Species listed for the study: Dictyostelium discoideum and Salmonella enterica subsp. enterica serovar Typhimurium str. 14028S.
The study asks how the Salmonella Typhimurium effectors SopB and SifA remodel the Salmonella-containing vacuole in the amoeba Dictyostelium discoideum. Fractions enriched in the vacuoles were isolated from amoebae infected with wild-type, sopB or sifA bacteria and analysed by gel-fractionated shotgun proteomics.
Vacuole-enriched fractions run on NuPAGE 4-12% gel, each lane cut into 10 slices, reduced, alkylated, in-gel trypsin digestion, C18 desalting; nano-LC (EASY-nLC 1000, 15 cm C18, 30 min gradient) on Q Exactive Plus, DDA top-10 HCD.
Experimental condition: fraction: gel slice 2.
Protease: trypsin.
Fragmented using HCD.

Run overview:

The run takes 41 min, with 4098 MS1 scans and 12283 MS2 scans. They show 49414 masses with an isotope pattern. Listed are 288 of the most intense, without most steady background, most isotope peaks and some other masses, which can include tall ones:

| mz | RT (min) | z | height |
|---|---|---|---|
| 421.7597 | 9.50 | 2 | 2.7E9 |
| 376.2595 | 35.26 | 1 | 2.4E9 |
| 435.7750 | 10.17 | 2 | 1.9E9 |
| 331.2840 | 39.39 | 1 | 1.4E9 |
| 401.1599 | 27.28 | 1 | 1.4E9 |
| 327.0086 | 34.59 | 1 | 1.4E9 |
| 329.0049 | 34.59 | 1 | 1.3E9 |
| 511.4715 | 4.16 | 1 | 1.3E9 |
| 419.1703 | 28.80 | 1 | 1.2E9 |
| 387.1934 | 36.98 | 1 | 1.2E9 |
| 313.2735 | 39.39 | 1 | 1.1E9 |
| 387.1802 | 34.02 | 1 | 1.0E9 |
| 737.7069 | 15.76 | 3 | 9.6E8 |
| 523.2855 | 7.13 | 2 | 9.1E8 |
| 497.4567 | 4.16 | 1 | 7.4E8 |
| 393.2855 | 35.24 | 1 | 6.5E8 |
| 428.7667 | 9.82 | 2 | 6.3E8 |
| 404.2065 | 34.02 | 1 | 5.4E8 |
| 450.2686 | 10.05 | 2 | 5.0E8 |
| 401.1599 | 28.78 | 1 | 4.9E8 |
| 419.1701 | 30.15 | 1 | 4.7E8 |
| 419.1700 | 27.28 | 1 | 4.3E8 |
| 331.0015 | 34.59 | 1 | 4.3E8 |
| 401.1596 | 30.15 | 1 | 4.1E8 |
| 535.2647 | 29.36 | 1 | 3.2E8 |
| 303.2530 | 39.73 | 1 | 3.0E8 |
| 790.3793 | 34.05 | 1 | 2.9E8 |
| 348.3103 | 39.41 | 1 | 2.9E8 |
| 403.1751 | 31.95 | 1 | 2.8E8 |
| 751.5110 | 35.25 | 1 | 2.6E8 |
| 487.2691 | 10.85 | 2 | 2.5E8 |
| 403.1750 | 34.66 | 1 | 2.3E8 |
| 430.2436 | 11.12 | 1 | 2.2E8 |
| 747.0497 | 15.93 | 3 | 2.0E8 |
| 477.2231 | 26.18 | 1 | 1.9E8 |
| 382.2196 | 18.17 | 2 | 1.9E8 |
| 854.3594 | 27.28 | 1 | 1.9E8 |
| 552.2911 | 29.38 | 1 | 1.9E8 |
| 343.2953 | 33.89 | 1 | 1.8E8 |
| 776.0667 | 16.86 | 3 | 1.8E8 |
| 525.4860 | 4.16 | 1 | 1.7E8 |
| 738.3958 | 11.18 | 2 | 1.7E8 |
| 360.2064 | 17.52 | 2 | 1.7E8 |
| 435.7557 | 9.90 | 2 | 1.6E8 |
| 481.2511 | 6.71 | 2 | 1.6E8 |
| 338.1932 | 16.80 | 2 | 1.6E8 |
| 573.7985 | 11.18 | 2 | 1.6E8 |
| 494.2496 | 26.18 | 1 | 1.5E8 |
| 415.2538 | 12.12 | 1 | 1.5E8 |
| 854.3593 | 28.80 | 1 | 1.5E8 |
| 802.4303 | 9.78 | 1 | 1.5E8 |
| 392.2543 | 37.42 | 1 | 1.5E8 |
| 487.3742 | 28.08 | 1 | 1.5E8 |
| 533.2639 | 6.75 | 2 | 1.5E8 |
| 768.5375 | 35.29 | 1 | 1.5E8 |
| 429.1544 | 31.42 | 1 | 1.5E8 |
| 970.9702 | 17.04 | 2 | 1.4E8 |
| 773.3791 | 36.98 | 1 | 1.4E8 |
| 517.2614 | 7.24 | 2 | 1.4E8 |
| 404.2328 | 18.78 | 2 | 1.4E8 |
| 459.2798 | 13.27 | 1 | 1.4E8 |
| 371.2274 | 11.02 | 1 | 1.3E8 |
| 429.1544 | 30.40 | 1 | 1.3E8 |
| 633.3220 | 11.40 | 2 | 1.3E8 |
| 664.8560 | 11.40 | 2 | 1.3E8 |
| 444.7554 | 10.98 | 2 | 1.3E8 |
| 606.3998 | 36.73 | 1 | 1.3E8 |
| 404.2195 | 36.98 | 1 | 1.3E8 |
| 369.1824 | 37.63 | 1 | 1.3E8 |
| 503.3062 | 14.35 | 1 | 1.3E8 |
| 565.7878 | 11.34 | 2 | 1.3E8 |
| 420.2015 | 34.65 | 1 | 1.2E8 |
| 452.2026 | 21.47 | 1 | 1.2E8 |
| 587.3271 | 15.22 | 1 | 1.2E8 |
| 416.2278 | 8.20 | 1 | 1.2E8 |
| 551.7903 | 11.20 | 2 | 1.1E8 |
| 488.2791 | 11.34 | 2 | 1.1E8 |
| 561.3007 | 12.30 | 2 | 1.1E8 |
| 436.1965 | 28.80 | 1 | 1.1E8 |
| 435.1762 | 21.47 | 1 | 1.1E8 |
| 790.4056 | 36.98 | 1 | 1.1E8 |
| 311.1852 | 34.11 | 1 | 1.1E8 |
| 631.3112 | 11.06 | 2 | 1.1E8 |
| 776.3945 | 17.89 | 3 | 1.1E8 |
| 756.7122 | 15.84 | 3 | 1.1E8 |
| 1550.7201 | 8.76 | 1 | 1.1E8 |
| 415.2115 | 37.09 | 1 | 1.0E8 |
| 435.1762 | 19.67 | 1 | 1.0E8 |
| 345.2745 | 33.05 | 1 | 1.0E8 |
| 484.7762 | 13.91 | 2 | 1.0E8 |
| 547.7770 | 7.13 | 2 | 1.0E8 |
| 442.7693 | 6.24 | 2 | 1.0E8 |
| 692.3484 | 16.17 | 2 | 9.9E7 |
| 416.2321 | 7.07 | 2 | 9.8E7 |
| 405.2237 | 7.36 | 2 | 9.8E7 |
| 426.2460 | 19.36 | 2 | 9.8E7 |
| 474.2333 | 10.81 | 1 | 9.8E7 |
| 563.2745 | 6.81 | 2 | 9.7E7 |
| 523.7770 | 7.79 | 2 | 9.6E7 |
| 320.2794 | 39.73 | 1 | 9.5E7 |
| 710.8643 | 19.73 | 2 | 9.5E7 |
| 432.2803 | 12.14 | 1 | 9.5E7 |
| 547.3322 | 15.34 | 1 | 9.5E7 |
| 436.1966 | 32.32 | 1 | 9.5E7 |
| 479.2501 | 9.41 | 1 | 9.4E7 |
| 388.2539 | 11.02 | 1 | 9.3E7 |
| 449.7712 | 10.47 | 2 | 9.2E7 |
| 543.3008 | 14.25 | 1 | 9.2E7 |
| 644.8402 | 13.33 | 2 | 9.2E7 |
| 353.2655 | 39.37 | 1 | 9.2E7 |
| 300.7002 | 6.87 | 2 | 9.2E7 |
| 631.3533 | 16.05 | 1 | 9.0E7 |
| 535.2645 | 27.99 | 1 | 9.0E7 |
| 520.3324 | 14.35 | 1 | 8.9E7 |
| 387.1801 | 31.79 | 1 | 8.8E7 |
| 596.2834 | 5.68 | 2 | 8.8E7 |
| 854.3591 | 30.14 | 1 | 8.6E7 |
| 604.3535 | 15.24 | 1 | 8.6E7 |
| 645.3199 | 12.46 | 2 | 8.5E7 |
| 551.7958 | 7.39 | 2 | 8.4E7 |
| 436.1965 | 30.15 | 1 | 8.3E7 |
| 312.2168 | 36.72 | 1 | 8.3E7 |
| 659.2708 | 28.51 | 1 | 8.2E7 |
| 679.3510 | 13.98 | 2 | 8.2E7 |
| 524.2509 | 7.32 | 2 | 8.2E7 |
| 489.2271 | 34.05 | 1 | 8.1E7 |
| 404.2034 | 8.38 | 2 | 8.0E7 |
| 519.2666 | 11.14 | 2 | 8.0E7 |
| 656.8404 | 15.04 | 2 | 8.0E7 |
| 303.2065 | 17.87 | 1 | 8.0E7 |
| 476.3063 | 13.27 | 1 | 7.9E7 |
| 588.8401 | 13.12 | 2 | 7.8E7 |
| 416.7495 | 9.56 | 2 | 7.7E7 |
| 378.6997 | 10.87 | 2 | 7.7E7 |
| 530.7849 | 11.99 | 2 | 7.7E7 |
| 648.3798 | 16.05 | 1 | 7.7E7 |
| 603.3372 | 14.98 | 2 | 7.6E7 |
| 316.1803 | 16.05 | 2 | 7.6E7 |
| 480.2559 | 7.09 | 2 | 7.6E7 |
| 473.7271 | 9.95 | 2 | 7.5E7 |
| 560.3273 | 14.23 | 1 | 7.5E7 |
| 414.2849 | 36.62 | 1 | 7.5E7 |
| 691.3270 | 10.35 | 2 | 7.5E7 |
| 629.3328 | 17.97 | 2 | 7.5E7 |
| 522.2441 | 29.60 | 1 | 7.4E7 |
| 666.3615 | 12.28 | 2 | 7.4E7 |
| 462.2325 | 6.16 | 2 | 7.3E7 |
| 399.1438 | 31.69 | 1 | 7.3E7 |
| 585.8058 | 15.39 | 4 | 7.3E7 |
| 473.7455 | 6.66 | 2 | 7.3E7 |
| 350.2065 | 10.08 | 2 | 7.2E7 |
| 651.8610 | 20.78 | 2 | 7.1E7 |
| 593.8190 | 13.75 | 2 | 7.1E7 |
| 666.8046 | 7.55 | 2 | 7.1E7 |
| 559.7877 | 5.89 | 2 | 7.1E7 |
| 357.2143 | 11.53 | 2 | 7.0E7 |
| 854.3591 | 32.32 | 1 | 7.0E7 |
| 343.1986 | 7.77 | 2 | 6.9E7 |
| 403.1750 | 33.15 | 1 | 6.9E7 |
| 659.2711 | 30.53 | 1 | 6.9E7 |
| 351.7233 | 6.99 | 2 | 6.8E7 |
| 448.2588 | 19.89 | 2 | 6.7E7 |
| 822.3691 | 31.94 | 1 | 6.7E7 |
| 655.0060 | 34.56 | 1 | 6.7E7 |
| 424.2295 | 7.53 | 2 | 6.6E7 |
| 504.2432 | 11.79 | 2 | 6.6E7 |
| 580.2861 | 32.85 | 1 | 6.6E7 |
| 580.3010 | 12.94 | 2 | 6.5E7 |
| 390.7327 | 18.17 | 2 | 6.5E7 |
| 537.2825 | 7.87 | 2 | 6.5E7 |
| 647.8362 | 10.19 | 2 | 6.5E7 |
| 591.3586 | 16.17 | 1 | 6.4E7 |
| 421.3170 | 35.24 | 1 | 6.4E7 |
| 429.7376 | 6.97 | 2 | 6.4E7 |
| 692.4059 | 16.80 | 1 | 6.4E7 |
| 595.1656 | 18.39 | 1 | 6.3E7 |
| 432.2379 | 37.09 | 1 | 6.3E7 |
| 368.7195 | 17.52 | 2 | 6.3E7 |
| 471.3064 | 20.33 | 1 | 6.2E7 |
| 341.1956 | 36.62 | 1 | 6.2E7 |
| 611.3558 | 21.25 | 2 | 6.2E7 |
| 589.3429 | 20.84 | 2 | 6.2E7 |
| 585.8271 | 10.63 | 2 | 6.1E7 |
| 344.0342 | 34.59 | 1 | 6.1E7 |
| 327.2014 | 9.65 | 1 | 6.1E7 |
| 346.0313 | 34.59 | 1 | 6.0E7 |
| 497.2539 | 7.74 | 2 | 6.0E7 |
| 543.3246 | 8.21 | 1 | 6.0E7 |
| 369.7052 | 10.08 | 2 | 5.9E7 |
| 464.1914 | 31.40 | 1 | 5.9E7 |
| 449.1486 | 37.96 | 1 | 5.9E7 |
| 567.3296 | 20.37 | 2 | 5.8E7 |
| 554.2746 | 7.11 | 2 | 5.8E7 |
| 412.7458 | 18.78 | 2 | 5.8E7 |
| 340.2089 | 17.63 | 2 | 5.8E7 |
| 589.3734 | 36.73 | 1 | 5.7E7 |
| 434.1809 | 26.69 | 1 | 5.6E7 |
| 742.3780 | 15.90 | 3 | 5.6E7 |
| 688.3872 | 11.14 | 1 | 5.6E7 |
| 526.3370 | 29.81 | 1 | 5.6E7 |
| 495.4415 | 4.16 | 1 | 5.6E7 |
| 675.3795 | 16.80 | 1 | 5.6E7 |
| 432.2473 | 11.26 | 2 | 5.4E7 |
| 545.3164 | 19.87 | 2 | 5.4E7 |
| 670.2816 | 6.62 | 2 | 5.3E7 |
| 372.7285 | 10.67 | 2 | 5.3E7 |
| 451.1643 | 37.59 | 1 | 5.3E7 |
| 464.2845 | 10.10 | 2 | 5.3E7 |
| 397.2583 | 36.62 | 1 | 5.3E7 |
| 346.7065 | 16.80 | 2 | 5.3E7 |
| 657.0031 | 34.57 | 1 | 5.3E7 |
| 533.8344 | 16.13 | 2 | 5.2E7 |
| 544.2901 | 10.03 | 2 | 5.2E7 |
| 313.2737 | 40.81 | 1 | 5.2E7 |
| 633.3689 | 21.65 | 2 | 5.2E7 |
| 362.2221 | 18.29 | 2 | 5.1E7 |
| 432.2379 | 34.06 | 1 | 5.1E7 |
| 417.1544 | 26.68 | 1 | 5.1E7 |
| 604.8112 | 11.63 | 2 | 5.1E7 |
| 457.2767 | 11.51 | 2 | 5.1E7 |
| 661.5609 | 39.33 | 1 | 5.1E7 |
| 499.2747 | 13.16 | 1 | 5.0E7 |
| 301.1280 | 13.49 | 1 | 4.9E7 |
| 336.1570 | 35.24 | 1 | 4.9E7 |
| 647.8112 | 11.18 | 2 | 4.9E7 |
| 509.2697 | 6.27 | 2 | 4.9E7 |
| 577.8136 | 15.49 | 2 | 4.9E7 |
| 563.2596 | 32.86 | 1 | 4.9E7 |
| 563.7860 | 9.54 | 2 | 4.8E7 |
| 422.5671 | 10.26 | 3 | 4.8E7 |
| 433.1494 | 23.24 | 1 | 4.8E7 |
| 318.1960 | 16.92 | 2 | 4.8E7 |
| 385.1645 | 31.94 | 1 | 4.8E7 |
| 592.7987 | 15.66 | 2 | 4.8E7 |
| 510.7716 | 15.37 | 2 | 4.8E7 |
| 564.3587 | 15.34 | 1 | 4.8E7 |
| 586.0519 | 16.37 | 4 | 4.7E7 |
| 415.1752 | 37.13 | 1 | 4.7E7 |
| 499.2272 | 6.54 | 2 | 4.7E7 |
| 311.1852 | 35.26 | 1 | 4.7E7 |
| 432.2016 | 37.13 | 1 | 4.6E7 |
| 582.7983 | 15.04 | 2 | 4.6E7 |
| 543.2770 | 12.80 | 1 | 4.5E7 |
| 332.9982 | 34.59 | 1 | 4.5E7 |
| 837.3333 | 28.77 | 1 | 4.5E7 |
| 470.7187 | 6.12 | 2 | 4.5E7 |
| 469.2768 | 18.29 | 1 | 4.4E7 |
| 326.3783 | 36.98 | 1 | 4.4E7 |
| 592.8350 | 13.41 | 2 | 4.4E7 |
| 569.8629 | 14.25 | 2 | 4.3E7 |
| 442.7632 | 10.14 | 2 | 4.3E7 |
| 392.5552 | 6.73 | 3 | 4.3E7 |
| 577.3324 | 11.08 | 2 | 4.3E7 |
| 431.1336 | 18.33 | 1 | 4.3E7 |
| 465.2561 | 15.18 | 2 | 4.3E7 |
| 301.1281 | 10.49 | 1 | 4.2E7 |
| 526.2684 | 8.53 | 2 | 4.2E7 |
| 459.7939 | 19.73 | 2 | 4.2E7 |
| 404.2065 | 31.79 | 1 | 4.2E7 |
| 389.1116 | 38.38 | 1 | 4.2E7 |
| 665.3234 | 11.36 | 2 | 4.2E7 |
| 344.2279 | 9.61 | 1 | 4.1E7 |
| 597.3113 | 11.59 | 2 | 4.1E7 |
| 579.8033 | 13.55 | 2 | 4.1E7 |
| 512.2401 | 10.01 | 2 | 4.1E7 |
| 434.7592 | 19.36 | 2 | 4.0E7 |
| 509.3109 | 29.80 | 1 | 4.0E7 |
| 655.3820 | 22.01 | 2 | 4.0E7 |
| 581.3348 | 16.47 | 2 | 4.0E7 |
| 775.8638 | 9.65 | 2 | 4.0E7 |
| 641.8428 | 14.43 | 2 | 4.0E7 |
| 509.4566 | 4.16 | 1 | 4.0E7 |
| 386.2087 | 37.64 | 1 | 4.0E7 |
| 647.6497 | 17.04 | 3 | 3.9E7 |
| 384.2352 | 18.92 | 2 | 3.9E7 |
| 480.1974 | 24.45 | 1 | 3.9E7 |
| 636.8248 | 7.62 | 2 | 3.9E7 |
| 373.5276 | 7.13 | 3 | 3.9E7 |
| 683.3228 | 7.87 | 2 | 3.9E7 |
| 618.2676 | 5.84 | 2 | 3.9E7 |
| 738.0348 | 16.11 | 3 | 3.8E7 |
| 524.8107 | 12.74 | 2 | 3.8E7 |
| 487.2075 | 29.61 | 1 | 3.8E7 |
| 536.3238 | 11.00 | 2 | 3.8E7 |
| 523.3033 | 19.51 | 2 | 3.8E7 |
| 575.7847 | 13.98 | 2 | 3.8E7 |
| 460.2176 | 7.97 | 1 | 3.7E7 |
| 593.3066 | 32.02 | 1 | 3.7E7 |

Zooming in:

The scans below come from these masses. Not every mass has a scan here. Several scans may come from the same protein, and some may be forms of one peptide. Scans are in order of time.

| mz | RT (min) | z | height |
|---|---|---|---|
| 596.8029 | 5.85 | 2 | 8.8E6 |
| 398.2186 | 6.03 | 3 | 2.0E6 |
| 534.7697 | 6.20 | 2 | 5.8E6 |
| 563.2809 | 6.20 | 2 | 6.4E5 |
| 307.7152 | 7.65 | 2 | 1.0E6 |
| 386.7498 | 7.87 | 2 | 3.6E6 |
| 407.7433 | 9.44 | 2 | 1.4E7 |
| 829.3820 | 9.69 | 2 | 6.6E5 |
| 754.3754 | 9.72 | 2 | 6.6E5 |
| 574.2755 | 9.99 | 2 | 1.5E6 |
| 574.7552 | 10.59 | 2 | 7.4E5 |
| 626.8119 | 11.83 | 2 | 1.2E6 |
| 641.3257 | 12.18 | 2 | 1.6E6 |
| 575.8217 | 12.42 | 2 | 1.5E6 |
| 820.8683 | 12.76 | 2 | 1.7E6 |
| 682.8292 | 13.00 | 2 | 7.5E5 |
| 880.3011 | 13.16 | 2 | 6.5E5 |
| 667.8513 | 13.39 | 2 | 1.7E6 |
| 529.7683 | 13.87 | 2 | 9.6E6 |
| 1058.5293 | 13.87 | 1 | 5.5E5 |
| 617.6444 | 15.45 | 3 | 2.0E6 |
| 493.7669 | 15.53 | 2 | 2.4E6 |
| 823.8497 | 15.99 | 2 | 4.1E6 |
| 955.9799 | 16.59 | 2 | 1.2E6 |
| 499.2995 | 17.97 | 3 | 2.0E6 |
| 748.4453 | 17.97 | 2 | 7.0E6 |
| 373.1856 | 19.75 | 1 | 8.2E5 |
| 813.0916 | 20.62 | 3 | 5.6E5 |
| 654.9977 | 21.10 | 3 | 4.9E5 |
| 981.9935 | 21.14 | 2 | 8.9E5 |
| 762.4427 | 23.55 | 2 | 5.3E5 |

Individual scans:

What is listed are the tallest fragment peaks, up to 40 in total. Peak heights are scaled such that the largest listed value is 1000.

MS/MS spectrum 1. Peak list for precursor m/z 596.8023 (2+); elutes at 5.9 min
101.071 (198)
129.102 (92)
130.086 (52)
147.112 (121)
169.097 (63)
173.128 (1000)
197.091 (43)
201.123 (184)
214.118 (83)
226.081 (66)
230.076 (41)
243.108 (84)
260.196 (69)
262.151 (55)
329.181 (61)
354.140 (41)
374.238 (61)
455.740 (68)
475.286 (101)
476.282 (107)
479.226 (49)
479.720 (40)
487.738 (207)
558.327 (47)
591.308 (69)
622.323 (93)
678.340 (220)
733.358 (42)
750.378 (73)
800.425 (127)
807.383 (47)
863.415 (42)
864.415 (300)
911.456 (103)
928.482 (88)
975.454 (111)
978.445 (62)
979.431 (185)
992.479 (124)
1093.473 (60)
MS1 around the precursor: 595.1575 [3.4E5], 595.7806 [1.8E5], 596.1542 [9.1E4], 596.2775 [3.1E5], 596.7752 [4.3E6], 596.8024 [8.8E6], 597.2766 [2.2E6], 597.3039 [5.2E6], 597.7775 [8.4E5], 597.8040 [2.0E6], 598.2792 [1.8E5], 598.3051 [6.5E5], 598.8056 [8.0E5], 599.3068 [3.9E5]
Peak identities: imm Q (101.071) | y1-H2O (129.102) | y1-NH3 (130.086) | y1 (147.112) | a2 (173.128) | b2 (201.123) | internal-QN (243.108) | y2 (260.196) | b3 (329.181) | y3 (374.238) | y4 (475.286) | y8-H2O^2 (487.738) | y5 (622.323) | y6-NH3 (733.358) | y6 (750.378) | y7-CH4SO (800.425) | y7 (864.415) | y8-CH4SO (928.482) | y8-NH3 (975.454) | y8 (992.479)
Leading candidate: SIQNQM(ox)TNLK
Probability: 99%
From: Uncharacterized protein (DDB_G0273247, Q557C7)
Probably co-isolated: VNDGQSDTISR/2 at m/z 596.28, with b2 (214.118) | y2 (262.151) | y4 (476.282) | y5 (591.308) | y6 (678.340) | y8 (863.415) | y9 (978.445)

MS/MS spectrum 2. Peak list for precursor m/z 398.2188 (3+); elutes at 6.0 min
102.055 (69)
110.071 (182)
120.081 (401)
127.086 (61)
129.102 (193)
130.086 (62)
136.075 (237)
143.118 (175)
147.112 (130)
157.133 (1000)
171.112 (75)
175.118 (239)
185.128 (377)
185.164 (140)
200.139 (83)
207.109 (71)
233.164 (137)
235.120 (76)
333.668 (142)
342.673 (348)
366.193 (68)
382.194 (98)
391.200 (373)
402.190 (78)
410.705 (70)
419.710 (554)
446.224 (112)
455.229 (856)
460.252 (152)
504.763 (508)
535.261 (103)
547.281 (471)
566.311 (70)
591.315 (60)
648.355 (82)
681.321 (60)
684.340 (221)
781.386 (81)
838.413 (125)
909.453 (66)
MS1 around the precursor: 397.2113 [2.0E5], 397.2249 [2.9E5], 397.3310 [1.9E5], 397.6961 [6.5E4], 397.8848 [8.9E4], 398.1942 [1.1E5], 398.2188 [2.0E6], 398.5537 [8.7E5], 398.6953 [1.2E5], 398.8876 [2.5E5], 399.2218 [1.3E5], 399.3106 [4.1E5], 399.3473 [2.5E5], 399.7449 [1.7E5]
Peak identities: imm E (102.055) | imm H (110.071) | internal-VA-CO (143.118) | a2 (157.133) | internal-VA (171.112) | y1 (175.118) | b2 (185.128) | internal-PH (235.120) | y6-H2O^2 (333.668) | y6^2 (342.673) | y7-H2O^2 (382.194) | y7^2 (391.200) | y8-H2O^2 (410.705) | y8^2 (419.710) | y9-H2O^2 (446.224) | y9^2 (455.229) | y4 (460.252) | y10^2 (504.763) | y5 (547.281) | y6 (684.340) | y7 (781.386) | y8 (838.413) | y9 (909.453)
Leading candidate: ALVAGPHSGVER
Probability: 99%
From: Large ribosomal subunit protein eL14 (rpl14, Q54Z09)

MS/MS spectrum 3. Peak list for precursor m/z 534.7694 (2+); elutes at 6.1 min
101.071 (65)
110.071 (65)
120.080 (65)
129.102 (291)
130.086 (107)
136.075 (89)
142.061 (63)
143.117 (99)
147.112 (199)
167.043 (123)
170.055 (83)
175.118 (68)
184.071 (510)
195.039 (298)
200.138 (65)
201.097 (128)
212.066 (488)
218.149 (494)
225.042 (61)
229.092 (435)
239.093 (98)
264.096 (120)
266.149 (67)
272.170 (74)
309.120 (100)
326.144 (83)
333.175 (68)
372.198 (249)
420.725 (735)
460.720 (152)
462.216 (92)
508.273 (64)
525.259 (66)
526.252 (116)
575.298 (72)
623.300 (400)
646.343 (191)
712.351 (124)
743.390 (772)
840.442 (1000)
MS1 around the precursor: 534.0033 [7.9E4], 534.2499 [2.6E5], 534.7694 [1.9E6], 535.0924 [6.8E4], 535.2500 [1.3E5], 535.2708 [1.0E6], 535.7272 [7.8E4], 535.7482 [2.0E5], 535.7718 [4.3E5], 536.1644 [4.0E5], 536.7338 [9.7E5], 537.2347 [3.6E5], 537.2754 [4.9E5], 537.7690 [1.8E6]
Peak identities: y1-H2O (129.102) | y1-NH3 (130.086) | y1 (147.112) | y2-H2O (200.138) | a2 (201.097) | b2-NH3 (212.066) | y2 (218.149) | b2 (229.092) | internal-PPA (266.149) | b3-NH3 (309.120) | b3 (326.144) | y3 (333.175) | y7^2 (372.198) | y8^2 (420.725) | y4 (462.216) | internal-PPAIE (508.273) | p-NH3^2 (526.252) | y5 (575.298) | internal-PPAIED (623.300) | y6 (646.343) | y7 (743.390) | y8 (840.442)
Leading candidate: NNPPAIEDAK
Probability: 99%
From: Uncharacterized protein (DDB_G0273247, Q557C7)

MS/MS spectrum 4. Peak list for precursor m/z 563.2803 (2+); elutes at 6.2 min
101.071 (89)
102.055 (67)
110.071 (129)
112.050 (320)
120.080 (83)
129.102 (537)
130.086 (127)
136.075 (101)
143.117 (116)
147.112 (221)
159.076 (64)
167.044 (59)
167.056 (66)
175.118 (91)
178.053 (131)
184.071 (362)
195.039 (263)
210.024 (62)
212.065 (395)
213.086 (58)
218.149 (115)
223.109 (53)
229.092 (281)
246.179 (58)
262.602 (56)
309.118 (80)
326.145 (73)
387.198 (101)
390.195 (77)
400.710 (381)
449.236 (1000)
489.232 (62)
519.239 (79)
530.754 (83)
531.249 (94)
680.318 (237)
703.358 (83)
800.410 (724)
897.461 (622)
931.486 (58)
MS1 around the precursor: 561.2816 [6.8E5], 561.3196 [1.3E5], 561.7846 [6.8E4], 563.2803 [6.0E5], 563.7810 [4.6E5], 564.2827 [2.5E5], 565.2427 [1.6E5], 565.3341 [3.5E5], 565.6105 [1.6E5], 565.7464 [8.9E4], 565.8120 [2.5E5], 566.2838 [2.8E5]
Against scan 3, this peptide measures about 57.02 Da heavier. Shared peaks include that scan's b2, b3, y1 and y2. Moved by the same mass, divided by the ion's charge: that scan's y3 to 390.195, y4 to 519.239, y6 to 703.358, y7 to 800.410, y7^2 to 400.710.
Peak identities: imm E (102.055) | y1-H2O (129.102) | y1-NH3 (130.086) | y1 (147.112) | b2-NH3 (212.065) | y2 (218.149) | b2 (229.092) | b3-NH3 (309.118) | b3 (326.145) | y3 (390.195) | y7^2 (400.710) | y8^2 (449.236) | y4 (519.239) | internal-PPAIED(cam) (680.318) | y6 (703.358) | y7 (800.410) | y8 (897.461)
Leading candidate: NNPPAIED(cam)AK
Probability: 70%
From: Uncharacterized protein (DDB_G0273247, Q557C7), if the peptide is right

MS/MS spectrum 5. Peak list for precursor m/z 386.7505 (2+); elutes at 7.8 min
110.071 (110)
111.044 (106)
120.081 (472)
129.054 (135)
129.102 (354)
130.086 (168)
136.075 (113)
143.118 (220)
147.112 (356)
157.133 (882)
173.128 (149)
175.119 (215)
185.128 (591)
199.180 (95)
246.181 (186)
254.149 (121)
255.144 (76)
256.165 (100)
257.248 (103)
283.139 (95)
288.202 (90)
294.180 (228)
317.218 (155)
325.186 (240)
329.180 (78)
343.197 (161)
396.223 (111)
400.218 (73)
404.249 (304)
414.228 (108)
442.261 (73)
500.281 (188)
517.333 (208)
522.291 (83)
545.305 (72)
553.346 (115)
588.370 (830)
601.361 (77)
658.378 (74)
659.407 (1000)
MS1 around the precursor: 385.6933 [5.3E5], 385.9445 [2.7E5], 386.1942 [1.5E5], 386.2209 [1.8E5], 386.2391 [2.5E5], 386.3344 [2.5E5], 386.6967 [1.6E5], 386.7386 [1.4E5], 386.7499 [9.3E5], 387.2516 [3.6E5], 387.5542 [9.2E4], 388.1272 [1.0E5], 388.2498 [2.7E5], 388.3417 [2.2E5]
Peak identities: y1-H2O (129.102) | y1-NH3 (130.086) | y1 (147.112) | a2 (157.133) | b2 (185.128) | y2 (246.181) | b3 (256.165) | y3 (317.218) | internal-AALS (343.197) | y4 (404.249) | y5 (517.333) | y6 (588.370) | y7 (659.407)
Leading candidate: IAALSAVK
Probability: 99%
From: Large ribosomal subunit protein eL14 (rpl14, Q54Z09)

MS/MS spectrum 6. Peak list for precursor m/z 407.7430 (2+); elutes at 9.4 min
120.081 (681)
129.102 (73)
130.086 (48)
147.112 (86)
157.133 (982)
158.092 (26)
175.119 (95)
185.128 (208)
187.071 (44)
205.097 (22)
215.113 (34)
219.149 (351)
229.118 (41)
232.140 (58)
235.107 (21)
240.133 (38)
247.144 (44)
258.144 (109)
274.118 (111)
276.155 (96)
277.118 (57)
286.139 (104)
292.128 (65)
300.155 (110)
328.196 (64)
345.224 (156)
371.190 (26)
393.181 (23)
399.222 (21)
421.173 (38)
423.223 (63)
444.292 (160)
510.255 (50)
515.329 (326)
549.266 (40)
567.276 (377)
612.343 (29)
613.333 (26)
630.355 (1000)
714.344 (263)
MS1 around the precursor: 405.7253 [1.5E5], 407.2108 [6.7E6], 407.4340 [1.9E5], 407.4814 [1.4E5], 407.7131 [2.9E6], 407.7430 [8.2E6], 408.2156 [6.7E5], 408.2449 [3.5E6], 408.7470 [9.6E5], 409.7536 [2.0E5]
Peak identities: a2 (157.133) | y1-NH3 (158.092) | y1 (175.119) | b2 (185.128) | internal-DA (187.071) | y2-NH3 (215.113) | internal-ID (229.118) | y2 (232.140) | internal-DAV (286.139) | b3 (300.155) | y3-NH3 (328.196) | y3 (345.224) | b4 (371.190) | internal-IDAV (399.222) | y4 (444.292) | y5 (515.329) | y6-H2O (612.343) | y6-NH3 (613.333) | y6 (630.355)
Leading candidate: AIDAVIGR
Probability: 99%
From: Uncharacterized protein (DDB_G0273247, Q557C7)

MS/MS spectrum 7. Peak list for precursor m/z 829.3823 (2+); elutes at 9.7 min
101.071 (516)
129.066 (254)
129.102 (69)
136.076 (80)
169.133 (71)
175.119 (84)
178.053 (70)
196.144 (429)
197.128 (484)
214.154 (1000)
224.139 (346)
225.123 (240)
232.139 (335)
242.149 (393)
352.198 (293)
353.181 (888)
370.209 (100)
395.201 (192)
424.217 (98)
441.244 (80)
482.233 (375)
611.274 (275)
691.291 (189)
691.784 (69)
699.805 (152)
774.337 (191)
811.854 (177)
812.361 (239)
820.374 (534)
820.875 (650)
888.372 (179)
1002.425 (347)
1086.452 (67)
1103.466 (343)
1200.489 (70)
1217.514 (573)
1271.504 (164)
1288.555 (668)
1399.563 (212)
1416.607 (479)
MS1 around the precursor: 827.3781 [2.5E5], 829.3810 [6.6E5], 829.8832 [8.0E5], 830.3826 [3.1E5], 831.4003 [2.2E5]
Peak identities: a1 (101.071) | imm Y (136.076) | y1 (175.119) | a2 (214.154) | b2-H2O (224.139) | b2-NH3 (225.123) | y2 (232.139) | b2 (242.149) | b3-H2O (352.198) | b3-NH3 (353.181) | b3 (370.209) | y3 (395.201) | b4-NH3 (424.217) | b4 (441.244) | y4 (482.233) | y5 (611.274) | y12-H2O^2 (699.805) | y6 (774.337) | p-H2O^2 (820.374) | p-NH3^2 (820.875) | y7 (888.372) | y8 (1002.425) | y9-NH3 (1086.452) | y9 (1103.466) | y10-NH3 (1200.489) | y10 (1217.514) | y11 (1288.555) | y12-NH3 (1399.563) | y12 (1416.607)
Leading candidate: QIQANTNNYESYGR
Probability: 99%
From: Uncharacterized protein (DDB_G0273247, Q557C7)

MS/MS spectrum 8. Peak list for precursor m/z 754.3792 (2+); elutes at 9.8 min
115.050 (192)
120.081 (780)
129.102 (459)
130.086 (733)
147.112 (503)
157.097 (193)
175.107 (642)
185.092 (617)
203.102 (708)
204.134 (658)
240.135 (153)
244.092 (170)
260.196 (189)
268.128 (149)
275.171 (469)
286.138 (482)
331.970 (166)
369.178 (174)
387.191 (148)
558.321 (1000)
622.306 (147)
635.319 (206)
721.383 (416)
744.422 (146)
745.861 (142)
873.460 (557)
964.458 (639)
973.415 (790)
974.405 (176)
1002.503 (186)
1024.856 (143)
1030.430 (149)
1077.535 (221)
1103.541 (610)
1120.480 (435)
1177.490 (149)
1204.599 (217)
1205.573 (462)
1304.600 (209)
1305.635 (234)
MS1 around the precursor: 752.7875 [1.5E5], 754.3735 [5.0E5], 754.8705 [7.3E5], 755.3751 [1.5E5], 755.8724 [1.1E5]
Peak identities: y1-H2O (129.102) | y1-NH3 (130.086) | y1 (147.112) | a2 (175.107) | b2-H2O (185.092) | b2 (203.102) | internal-EN (244.092) | y2 (260.196) | b3-H2O (286.138) | b4-H2O (387.191) | y6 (744.422) | p-NH3^2 (745.861) | y7 (873.460) | y8 (1002.503) | y9 (1103.541) | y10 (1204.599) | y11 (1305.635)
Leading candidate: TTTTTEEQENLLK
Probability: 99%
From: Uncharacterized protein (DDB_G0272973, Q559C0)

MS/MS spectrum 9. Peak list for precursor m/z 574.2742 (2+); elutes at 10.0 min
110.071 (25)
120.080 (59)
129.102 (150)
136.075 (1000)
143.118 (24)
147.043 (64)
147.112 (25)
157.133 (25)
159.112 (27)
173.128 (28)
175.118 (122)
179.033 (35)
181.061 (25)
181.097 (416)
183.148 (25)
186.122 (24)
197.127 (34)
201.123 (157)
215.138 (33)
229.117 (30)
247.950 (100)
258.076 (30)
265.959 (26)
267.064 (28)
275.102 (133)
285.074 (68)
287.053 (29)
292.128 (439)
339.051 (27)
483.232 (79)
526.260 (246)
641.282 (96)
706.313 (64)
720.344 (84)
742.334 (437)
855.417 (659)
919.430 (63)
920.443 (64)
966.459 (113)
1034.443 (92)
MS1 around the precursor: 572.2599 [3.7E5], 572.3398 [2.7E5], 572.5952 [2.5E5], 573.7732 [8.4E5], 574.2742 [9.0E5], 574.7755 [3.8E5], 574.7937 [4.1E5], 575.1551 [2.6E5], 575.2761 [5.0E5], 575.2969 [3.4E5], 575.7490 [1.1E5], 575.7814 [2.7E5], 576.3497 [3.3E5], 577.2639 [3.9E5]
Peak identities: imm Y (136.075) | y1 (175.118) | internal-IT-H2O (197.127) | internal-IT (215.138) | b2-NH3 (275.102) | b2 (292.128) | y8-H2O^2 (483.232) | y4 (526.260) | y5 (641.282) | y6 (742.334) | y7 (855.417)
Leading candidate: YQITDTSYR via the M+1 peak
Probability: 99%
From: Uncharacterized protein (DDB_G0272973, Q559C0)

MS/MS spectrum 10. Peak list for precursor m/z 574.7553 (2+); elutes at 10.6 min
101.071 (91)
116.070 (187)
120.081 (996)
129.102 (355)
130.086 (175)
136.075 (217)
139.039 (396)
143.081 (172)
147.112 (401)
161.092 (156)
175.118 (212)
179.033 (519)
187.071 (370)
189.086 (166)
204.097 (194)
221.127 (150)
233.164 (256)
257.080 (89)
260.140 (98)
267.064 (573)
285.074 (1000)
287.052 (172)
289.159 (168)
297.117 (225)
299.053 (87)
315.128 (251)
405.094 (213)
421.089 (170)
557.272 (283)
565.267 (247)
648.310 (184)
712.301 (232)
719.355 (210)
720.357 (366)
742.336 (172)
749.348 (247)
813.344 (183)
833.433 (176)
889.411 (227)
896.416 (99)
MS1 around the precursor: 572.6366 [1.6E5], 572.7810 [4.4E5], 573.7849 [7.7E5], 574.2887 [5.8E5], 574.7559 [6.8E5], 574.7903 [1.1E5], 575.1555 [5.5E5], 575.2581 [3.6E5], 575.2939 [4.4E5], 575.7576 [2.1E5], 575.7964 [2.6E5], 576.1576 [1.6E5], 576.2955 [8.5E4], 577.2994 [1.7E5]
Peak identities: imm F (120.081) | a2 (161.092) | y1 (175.118) | b2 (189.086) | y2 (289.159) | y4 (565.267) | y5 (712.301) | y6-CH4SO (749.348) | y6 (813.344) | y7-CH4SO (896.416)
Leading candidate: STFTM(ox)FENR
Probability: 99%
From: CTL-like protein DDB_G0274487 (DDB_G0274487, Q869R1)

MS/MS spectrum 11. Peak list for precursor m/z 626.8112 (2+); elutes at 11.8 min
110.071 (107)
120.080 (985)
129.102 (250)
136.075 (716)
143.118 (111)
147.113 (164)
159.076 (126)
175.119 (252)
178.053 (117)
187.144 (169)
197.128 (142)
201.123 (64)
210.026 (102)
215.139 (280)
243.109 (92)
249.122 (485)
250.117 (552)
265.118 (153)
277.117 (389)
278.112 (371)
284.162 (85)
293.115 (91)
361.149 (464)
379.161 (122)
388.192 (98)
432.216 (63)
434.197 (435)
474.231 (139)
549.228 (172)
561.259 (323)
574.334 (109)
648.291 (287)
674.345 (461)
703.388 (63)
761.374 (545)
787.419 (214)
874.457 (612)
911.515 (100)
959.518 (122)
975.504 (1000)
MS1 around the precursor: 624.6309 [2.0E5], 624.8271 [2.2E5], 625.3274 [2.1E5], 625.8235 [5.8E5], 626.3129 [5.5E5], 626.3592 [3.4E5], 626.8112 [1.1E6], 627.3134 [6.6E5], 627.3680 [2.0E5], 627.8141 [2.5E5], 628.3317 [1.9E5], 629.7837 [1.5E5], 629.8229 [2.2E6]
Peak identities: imm Y (136.075) | y1 (175.119) | internal-TI-CO (187.144) | internal-TI-H2O (197.128) | internal-TI (215.139) | a2 (250.117) | internal-YT (265.118) | b2 (278.112) | b3-H2O (361.149) | b3 (379.161) | y4 (434.197) | b4-H2O (474.231) | y5 (549.228) | y6 (648.291) | y7 (761.374) | y8 (874.457) | y9 (975.504)
Leading candidate: NYTIIVDGS(fo)SR
Probability: 45%
Runners-up: NYTIIVDGSS(fo)R (45%)
Same sequence; the site is what is uncertain.
From: Uncharacterized protein (DDB_G0273247, Q557C7)

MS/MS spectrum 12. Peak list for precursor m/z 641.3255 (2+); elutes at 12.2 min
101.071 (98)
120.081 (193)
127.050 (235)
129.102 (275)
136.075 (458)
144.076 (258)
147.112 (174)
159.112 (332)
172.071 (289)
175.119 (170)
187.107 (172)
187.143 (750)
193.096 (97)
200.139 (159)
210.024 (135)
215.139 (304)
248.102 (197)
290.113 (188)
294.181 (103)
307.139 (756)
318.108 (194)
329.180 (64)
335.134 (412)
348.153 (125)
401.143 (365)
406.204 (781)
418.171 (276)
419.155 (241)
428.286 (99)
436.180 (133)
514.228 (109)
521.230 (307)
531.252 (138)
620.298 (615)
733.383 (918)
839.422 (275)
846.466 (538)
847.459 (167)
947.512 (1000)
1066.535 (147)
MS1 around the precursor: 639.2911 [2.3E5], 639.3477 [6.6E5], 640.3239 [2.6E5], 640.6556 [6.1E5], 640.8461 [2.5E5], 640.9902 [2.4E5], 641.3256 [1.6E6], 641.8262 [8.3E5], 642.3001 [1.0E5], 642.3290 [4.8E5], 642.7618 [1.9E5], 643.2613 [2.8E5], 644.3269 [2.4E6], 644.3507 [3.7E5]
Peak identities: imm Y (136.075) | a1 (144.076) | b1 (172.071) | y1 (175.119) | internal-TI-CO (187.143) | internal-TI (215.139) | a2 (307.139) | b2-NH3 (318.108) | b2 (335.134) | y4 (406.204) | b3-H2O (418.171) | b3-NH3 (419.155) | b3 (436.180) | y5 (521.230) | b4-H2O (531.252) | y6 (620.298) | y7 (733.383) | y8 (846.466) | y9 (947.512)
Leading candidate: (cam)-NYTIIVDGSSR
Probability: 85%
From: Uncharacterized protein (DDB_G0273247, Q557C7)

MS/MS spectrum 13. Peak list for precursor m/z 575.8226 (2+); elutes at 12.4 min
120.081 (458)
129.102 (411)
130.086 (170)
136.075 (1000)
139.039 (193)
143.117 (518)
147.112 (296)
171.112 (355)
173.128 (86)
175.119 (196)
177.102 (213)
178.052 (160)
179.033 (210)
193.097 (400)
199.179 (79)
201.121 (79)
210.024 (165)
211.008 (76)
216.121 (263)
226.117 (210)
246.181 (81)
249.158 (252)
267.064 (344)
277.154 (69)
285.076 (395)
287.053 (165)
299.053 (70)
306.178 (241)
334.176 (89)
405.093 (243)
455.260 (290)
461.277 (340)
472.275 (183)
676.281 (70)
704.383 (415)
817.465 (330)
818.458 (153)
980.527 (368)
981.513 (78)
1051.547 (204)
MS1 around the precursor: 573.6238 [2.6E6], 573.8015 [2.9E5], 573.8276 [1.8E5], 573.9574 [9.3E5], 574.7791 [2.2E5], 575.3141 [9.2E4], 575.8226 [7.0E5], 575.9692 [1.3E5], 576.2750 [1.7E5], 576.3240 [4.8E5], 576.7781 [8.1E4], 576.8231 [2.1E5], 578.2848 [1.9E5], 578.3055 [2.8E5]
Peak identities: y1-H2O (129.102) | y1-NH3 (130.086) | imm Y (136.075) | a2 (143.117) | y1 (147.112) | b2 (171.112) | y2 (246.181) | internal-YL-CO (249.158) | internal-YL (277.154) | a3 (306.178) | b3 (334.176) | y6 (704.383) | y7 (817.465) | y8 (980.527)
Leading candidate: VAYLESEIVK
Probability: 99%
From: Coronin-A (corA, P27133)

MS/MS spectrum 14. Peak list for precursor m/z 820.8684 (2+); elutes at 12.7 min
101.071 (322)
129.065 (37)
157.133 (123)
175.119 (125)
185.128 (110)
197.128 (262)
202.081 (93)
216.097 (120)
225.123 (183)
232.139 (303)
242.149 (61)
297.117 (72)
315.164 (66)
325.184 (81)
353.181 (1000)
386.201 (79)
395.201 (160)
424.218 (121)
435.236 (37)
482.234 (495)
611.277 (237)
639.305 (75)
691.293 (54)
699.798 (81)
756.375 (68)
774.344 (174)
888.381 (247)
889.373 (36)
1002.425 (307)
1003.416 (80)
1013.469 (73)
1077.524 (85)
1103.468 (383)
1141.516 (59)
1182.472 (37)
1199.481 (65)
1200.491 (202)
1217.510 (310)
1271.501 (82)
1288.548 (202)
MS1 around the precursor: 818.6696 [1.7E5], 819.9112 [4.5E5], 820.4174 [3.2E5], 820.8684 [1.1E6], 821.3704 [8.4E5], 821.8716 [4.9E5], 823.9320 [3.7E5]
Against scan 7, this peptide measures about 17.03 Da lighter. Recurring here: scan 7's y4, y5, y6, y7, y8, y9, y10 and y11. Shifted by that mass: scan 7's b2 to 225.123, b3 to 353.181, b4 to 424.218.
Peak identities: imm Q (101.071) | y1 (175.119) | a2 (197.128) | internal-NT (216.097) | b2 (225.123) | y2 (232.139) | internal-IQ (242.149) | a3 (325.184) | b3 (353.181) | y3 (395.201) | b4 (424.218) | y4 (482.234) | y5 (611.277) | b6 (639.305) | y12-H2O^2 (699.798) | y6 (774.344) | y7 (888.381) | y8 (1002.425) | y9 (1103.468) | y10-NH3 (1200.491) | y10 (1217.510) | y11 (1288.548)
Leading candidate: (pyro)-QIQANTNNYESYGR
Probability: 99%
From: Uncharacterized protein (DDB_G0273247, Q557C7)

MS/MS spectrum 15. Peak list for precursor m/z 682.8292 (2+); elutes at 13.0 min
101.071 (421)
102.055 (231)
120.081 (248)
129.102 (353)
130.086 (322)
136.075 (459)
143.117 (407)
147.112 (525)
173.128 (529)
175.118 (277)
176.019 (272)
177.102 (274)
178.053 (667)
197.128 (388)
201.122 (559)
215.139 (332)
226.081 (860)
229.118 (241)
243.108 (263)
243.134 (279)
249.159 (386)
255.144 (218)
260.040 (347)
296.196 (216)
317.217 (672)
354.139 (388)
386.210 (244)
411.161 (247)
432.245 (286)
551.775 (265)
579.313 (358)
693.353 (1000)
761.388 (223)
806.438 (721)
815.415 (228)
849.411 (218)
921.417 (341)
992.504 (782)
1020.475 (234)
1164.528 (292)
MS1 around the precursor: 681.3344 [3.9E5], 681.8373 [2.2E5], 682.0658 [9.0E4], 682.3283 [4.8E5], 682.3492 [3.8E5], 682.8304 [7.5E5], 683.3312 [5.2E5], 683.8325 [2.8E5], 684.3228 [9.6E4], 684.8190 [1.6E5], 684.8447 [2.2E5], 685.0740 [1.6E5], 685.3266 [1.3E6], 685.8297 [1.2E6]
Peak identities: imm Q (101.071) | a1 (102.055) | imm F (120.081) | y1-H2O (129.102) | y1-NH3 (130.086) | y1 (147.112) | internal-EI-CO (215.139) | b2-H2O (226.081) | internal-NQ (243.108) | internal-EI (243.134) | y3 (317.217) | b3-H2O (354.139) | b4-H2O (411.161) | y4 (432.245) | y10-H2O^2 (551.775) | y5 (579.313) | y6 (693.353) | y7 (806.438) | y9 (992.504)
Leading candidate: ENQGEINFDGLK via the M+1 peak
Probability: 99%
From: Probable lanosterol 14-alpha demethylase (cyp51, Q1ZXH9)

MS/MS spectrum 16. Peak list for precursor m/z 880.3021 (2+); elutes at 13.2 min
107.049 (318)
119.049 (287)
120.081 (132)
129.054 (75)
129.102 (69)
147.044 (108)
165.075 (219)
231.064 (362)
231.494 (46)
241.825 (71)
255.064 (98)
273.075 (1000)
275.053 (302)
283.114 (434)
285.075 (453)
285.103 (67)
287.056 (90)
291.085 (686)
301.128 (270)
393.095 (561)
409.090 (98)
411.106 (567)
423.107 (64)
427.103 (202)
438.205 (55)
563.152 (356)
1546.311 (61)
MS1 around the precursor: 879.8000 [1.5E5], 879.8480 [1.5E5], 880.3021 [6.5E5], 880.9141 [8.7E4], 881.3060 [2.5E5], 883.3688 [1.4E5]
Peak identities: -
Leading candidate: no reliable match

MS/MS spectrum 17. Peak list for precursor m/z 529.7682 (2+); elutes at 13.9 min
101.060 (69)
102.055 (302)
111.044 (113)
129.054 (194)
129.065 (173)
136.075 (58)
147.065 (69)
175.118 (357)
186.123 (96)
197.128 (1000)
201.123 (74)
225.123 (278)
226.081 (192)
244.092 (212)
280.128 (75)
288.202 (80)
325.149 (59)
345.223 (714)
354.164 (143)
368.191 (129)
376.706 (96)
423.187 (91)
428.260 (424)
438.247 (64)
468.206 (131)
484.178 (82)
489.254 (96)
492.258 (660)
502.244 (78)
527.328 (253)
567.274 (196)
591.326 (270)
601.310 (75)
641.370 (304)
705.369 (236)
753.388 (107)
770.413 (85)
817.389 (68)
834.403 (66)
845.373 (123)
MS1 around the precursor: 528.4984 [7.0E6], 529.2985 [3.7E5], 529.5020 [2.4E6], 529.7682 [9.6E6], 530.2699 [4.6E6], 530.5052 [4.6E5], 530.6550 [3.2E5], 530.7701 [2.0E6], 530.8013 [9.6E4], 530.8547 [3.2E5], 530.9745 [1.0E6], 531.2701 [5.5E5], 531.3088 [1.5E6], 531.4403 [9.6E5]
Peak identities: imm E (102.055) | y1 (175.118) | a2 (197.128) | b2 (225.123) | internal-EN-H2O (226.081) | internal-EN (244.092) | y2 (288.202) | y3 (345.223) | b3 (354.164) | y4-CH4SO (428.260) | b4 (468.206) | y4 (492.258) | y5-CH4SO (527.328) | b5 (567.274) | y5 (591.326) | y6-CH4SO (641.370) | y6 (705.369) | y7-CH4SO (770.413) | y7-NH3 (817.389) | y7 (834.403)
Leading candidate: (pyro)-QIENVM(ox)GLR
Probability: 99%
From: Uncharacterized protein (DDB_G0273247, Q557C7)

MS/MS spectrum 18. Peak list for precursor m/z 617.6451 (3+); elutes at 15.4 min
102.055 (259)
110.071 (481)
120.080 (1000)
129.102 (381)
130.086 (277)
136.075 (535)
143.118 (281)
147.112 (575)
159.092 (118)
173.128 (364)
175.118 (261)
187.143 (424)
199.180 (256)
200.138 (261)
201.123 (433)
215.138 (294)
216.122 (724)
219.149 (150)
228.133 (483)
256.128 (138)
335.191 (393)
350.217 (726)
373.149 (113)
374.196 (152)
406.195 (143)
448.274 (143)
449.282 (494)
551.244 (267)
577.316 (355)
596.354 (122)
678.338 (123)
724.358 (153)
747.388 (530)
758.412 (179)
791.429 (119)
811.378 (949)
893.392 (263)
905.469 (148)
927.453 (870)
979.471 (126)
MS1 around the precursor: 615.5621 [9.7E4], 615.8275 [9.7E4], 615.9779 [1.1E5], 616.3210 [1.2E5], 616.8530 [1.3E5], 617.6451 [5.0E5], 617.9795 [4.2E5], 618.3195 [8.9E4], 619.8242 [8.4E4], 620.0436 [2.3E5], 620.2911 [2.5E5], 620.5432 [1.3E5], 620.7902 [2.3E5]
Peak identities: imm E (102.055) | imm H (110.071) | imm F (120.080) | y1-H2O (129.102) | y1-NH3 (130.086) | y1 (147.112) | y3-H2O^2 (159.092) | internal-IS-CO (173.128) | internal-IS (201.123) | y3 (335.191) | b3 (350.217) | y7-CH4SO^2 (374.196) | y7^2 (406.195) | y4 (448.274) | b4 (449.282) | y5 (577.316) | b5 (596.354) | y6 (724.358) | y7-CH4SO (747.388) | y7 (811.378) | b8 (927.453)
Leading candidate: VIHVFSEDISM(ox)ELSTK
Probability: 99%
From: Uncharacterized protein (DDB_G0273247, Q557C7)

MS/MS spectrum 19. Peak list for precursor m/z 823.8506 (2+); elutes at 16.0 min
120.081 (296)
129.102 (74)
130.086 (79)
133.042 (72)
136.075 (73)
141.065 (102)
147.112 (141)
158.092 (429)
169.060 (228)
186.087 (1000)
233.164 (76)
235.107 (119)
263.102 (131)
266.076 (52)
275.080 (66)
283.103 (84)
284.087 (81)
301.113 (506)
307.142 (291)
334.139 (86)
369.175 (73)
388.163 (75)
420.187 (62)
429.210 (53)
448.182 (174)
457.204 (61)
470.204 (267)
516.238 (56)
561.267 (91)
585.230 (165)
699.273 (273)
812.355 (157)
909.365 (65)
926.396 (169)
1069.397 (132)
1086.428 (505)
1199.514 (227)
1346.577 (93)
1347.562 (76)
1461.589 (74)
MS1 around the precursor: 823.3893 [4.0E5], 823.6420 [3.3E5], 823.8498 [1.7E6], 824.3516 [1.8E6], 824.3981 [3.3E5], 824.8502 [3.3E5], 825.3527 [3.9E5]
Peak identities: imm F (120.081) | y1-H2O (129.102) | y1-NH3 (130.086) | imm C(cam) (133.042) | imm Y (136.075) | y1 (147.112) | a2 (158.092) | b2-NH3 (169.060) | b2 (186.087) | internal-DF-CO (235.107) | internal-DF (263.102) | internal-C(cam)N (275.080) | b3-H2O (283.103) | b3-NH3 (284.087) | b3 (301.113) | y2 (307.142) | internal-ADF (334.139) | internal-LC(cam)N (388.163) | a4 (420.187) | b4 (448.182) | internal-NLND (457.204) | y3 (470.204) | b5 (561.267) | y4 (585.230) | y5 (699.273) | y6 (812.355) | y7-NH3 (909.365) | y7 (926.396) | y8-NH3 (1069.397) | y8 (1086.428) | y9 (1199.514) | y10 (1346.577) | y11 (1461.589)
Leading candidate: NADFLC(cam)NLNDYC(cam)K
Probability: 99%
From: Uncharacterized protein (DDB_G0273247, Q557C7)

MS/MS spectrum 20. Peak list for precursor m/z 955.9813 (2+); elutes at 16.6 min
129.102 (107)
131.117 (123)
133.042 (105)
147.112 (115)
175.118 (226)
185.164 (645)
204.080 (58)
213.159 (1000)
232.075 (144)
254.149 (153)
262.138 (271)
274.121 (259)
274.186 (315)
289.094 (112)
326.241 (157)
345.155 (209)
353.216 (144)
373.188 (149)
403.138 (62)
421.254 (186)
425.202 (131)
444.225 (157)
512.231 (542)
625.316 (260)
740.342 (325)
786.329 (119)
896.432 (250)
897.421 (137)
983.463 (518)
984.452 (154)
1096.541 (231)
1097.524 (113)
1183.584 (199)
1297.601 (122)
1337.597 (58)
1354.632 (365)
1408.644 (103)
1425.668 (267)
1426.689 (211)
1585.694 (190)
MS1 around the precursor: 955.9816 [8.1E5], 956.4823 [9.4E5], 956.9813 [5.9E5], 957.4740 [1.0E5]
Peak identities: y1-H2O (129.102) | imm C(cam) (133.042) | y1 (147.112) | a2 (185.164) | internal-C(cam)A-CO (204.080) | b2 (213.159) | internal-C(cam)A (232.075) | y2 (262.138) | internal-IC(cam) (274.121) | internal-C(cam)AG (289.094) | b3 (326.241) | internal-IC(cam)A (345.155) | internal-VIC(cam) (373.188) | internal-C(cam)AGN (403.138) | y3 (425.202) | internal-VIC(cam)A (444.225) | y4 (512.231) | y5 (625.316) | y6 (740.342) | y8 (896.432) | y9 (983.463) | y10 (1096.541) | y11 (1183.584) | y12 (1297.601) | y13-NH3 (1337.597) | y13 (1354.632) | y14-NH3 (1408.644) | y14 (1425.668) | y15 (1585.694)
Leading candidate: IVIC(cam)AGNSLSGVDISYDK
Probability: 99%
From: Uncharacterized protein (DDB_G0273247, Q557C7)

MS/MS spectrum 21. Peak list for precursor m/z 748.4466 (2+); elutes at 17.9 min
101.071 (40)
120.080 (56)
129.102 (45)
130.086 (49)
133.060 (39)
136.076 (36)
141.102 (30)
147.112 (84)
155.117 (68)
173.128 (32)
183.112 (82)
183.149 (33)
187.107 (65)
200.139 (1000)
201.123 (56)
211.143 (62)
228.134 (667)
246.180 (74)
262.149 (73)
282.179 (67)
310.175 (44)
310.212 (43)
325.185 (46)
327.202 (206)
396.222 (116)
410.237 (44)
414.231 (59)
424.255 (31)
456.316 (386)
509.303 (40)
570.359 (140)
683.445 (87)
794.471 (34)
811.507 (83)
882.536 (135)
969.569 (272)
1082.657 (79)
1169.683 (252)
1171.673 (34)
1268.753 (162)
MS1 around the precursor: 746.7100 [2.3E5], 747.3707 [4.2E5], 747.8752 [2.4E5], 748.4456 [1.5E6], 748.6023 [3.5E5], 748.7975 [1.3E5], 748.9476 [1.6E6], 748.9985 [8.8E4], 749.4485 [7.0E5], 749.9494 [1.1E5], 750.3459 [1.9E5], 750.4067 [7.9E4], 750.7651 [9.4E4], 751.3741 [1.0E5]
Peak identities: imm Q (101.071) | y1-H2O (129.102) | y1-NH3 (130.086) | y1 (147.112) | internal-SL-CO (173.128) | internal-SL-H2O (183.112) | internal-PL-CO (183.149) | internal-VS (187.107) | a2 (200.139) | internal-SL (201.123) | internal-PL (211.143) | b2 (228.134) | y2 (246.180) | b3-NH3 (310.175) | internal-PLV (310.212) | internal-LNP (325.185) | b3 (327.202) | b4-H2O (396.222) | b4 (414.231) | internal-NPLV (424.255) | y4 (456.316) | b5-H2O (509.303) | y5 (570.359) | y6 (683.445) | y7-NH3 (794.471) | y7 (811.507) | y8 (882.536) | y9 (969.569) | y10 (1082.657) | y11 (1169.683) | y12 (1268.753)
Leading candidate: NIVSLSAQLNPLVK
Probability: 99%
From: Uncharacterized protein (DDB_G0273247, Q557C7)

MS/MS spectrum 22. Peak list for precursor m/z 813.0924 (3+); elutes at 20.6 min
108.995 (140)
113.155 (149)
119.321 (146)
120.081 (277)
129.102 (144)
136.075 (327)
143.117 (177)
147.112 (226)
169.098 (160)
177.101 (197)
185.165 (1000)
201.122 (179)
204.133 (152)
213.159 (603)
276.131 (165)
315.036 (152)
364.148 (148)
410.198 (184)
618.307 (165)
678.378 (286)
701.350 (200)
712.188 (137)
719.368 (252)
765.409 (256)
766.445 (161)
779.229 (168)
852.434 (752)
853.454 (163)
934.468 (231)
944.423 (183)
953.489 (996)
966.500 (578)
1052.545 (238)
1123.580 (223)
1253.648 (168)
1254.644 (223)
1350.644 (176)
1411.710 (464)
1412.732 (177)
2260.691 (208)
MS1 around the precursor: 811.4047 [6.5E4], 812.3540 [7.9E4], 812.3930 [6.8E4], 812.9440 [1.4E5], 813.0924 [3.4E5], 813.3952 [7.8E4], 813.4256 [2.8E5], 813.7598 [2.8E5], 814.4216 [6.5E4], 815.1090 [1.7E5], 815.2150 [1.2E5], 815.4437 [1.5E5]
Peak identities: imm F (120.081) | a2 (129.102) | y1 (147.112) | y6 (678.378) | b7-H2O (701.350) | b7 (719.368) | y7 (765.409) | y8 (852.434) | y9 (953.489) | y10 (1052.545) | y11 (1123.580)
Leading candidate: VGTISFNPVADNVAVTSSGDFLVK
Probability: 90%
From: Coronin-A (corA, P27133)

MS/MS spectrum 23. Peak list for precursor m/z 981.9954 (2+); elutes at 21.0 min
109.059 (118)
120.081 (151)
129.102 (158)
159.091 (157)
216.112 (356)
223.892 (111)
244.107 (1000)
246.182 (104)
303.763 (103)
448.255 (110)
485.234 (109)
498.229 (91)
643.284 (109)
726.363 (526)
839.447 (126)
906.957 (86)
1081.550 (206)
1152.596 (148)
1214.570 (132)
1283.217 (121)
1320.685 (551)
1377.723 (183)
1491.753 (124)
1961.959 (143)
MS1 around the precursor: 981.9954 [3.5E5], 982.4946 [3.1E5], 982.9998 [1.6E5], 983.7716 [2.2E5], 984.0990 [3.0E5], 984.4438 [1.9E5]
Peak identities: y1-H2O (129.102) | imm W (159.091) | a2 (216.112) | b2 (244.107) | y2 (246.182) | b6 (643.284) | y6 (726.363) | y7 (839.447) | y10 (1152.596) | y12 (1320.685) | y13 (1377.723) | y14 (1491.753)
Leading candidate: GWIDNGPAAELLTYDTVK
Probability: 90%
From: Uncharacterized protein (DDB_G0273247, Q557C7)

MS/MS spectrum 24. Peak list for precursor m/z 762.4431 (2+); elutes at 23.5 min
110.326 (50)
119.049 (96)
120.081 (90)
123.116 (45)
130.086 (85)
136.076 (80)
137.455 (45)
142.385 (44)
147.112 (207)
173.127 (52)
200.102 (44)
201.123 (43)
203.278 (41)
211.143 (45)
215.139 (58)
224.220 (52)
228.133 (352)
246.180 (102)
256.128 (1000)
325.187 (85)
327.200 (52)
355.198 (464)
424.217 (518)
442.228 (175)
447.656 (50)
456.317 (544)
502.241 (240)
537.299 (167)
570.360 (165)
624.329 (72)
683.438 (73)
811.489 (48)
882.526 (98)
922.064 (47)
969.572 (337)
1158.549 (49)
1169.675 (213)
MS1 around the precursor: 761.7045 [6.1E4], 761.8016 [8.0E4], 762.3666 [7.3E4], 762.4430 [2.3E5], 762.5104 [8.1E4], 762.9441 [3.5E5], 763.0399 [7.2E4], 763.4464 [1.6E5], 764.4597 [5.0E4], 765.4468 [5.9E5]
Relative to scan 21, the neutral mass is about 27.99 Da heavier. Recurring here: scan 21's y2, y4, y5, y6, y7, y8, y9 and y11. Moved by the same mass: scan 21's b2 to 256.128, b3 to 355.198, b4 to 442.228.
Peak identities: y1-NH3 (130.086) | y1 (147.112) | internal-SL-CO (173.127) | internal-AQ (200.102) | internal-SL (201.123) | internal-PL (211.143) | a2 (228.133) | y2 (246.180) | b2 (256.128) | internal-LNP (325.187) | a3 (327.200) | b3 (355.198) | b4-H2O (424.217) | b4 (442.228) | y4 (456.317) | b5-H2O (537.299) | y5 (570.360) | b6-H2O (624.329) | y6 (683.438) | y7 (811.489) | y8 (882.526) | y9 (969.572) | y11 (1169.675)
Leading candidate: (fo)-NIVSLSAQLNPLVK
Probability: 90%
From: Uncharacterized protein (DDB_G0273247, Q557C7)

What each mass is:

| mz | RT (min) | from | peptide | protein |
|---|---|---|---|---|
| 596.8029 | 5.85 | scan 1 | SIQNQM(ox)TNLK | Uncharacterized protein (Q557C7) |
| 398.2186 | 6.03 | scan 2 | ALVAGPHSGVER | rpl14 |
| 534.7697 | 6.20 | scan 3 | NNPPAIEDAK | Uncharacterized protein (Q557C7) |
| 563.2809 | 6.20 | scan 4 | NNPPAIED(cam)AK (uncertain) | Uncharacterized protein (Q557C7), if the peptide is right |
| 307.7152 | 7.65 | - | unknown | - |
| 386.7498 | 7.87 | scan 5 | IAALSAVK | rpl14 |
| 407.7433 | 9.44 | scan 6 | AIDAVIGR | Uncharacterized protein (Q557C7) |
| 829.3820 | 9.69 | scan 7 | QIQANTNNYESYGR | Uncharacterized protein (Q557C7) |
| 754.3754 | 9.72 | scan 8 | TTTTTEEQENLLK | Uncharacterized protein (Q559C0) |
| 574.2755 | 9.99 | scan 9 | YQITDTSYR via the M+1 peak | Uncharacterized protein (Q559C0) |
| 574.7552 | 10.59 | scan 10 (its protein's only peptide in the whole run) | STFTM(ox)FENR | DDB_G0274487 (rests on one peptide) |
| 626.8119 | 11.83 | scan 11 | NYTIIVDGS(fo)SR (site uncertain) | Uncharacterized protein (Q557C7) |
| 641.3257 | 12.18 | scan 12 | (cam)-NYTIIVDGSSR | Uncharacterized protein (Q557C7) |
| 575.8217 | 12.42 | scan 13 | VAYLESEIVK | corA |
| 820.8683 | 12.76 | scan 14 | (pyro)-QIQANTNNYESYGR | Uncharacterized protein (Q557C7) |
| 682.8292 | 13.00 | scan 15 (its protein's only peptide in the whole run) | ENQGEINFDGLK via the M+1 peak | cyp51 (rests on one peptide) |
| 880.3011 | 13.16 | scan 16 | unknown | - |
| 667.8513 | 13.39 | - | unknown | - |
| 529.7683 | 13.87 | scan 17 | (pyro)-QIENVM(ox)GLR | Uncharacterized protein (Q557C7) |
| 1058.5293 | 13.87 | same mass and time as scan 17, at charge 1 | (pyro)-QIENVM(ox)GLR | Uncharacterized protein (Q557C7) |
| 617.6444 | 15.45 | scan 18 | VIHVFSEDISM(ox)ELSTK | Uncharacterized protein (Q557C7) |
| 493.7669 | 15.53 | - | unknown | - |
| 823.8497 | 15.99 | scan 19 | NADFLC(cam)NLNDYC(cam)K | Uncharacterized protein (Q557C7) |
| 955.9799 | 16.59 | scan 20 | IVIC(cam)AGNSLSGVDISYDK | Uncharacterized protein (Q557C7) |
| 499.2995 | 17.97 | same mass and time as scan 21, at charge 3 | NIVSLSAQLNPLVK | Uncharacterized protein (Q557C7) |
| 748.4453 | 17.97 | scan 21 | NIVSLSAQLNPLVK | Uncharacterized protein (Q557C7) |
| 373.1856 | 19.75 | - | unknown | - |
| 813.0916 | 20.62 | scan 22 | VGTISFNPVADNVAVTSSGDFLVK | corA |
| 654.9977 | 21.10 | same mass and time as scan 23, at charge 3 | GWIDNGPAAELLTYDTVK | Uncharacterized protein (Q557C7) |
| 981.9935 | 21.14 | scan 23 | GWIDNGPAAELLTYDTVK | Uncharacterized protein (Q557C7) |
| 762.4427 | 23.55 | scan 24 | (fo)-NIVSLSAQLNPLVK | Uncharacterized protein (Q557C7) |

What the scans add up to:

- Scans 1, 3, 6, 7, 11, 12, 14, 17, 18, 19, 20, 21, 23 and 24: 11 peptides of Uncharacterized protein (DDB_G0273247, Q557C7). These scans cover residues 1119-1136, 1138-1147, 1217-1224, 1238-1266, 1289-1306, 1323-1345, 1356-1365, 1403-1416 and 1433-1443 of its 1560 residues. Scan 4 may belong here too.
- Scans 2 and 5: 2 peptides of Large ribosomal subunit protein eL14 (rpl14, Q54Z09). These scans cover residues 38-49 and 88-95 of its 157 residues.
- Scans 8 and 9: 2 peptides of Uncharacterized protein (DDB_G0272973, Q559C0). These scans cover residues 167-179 and 493-501 of its 1513 residues.
- Scans 13 and 22: 2 peptides of Coronin-A (corA, P27133). These scans cover residues 132-155 and 426-435 of its 445 residues.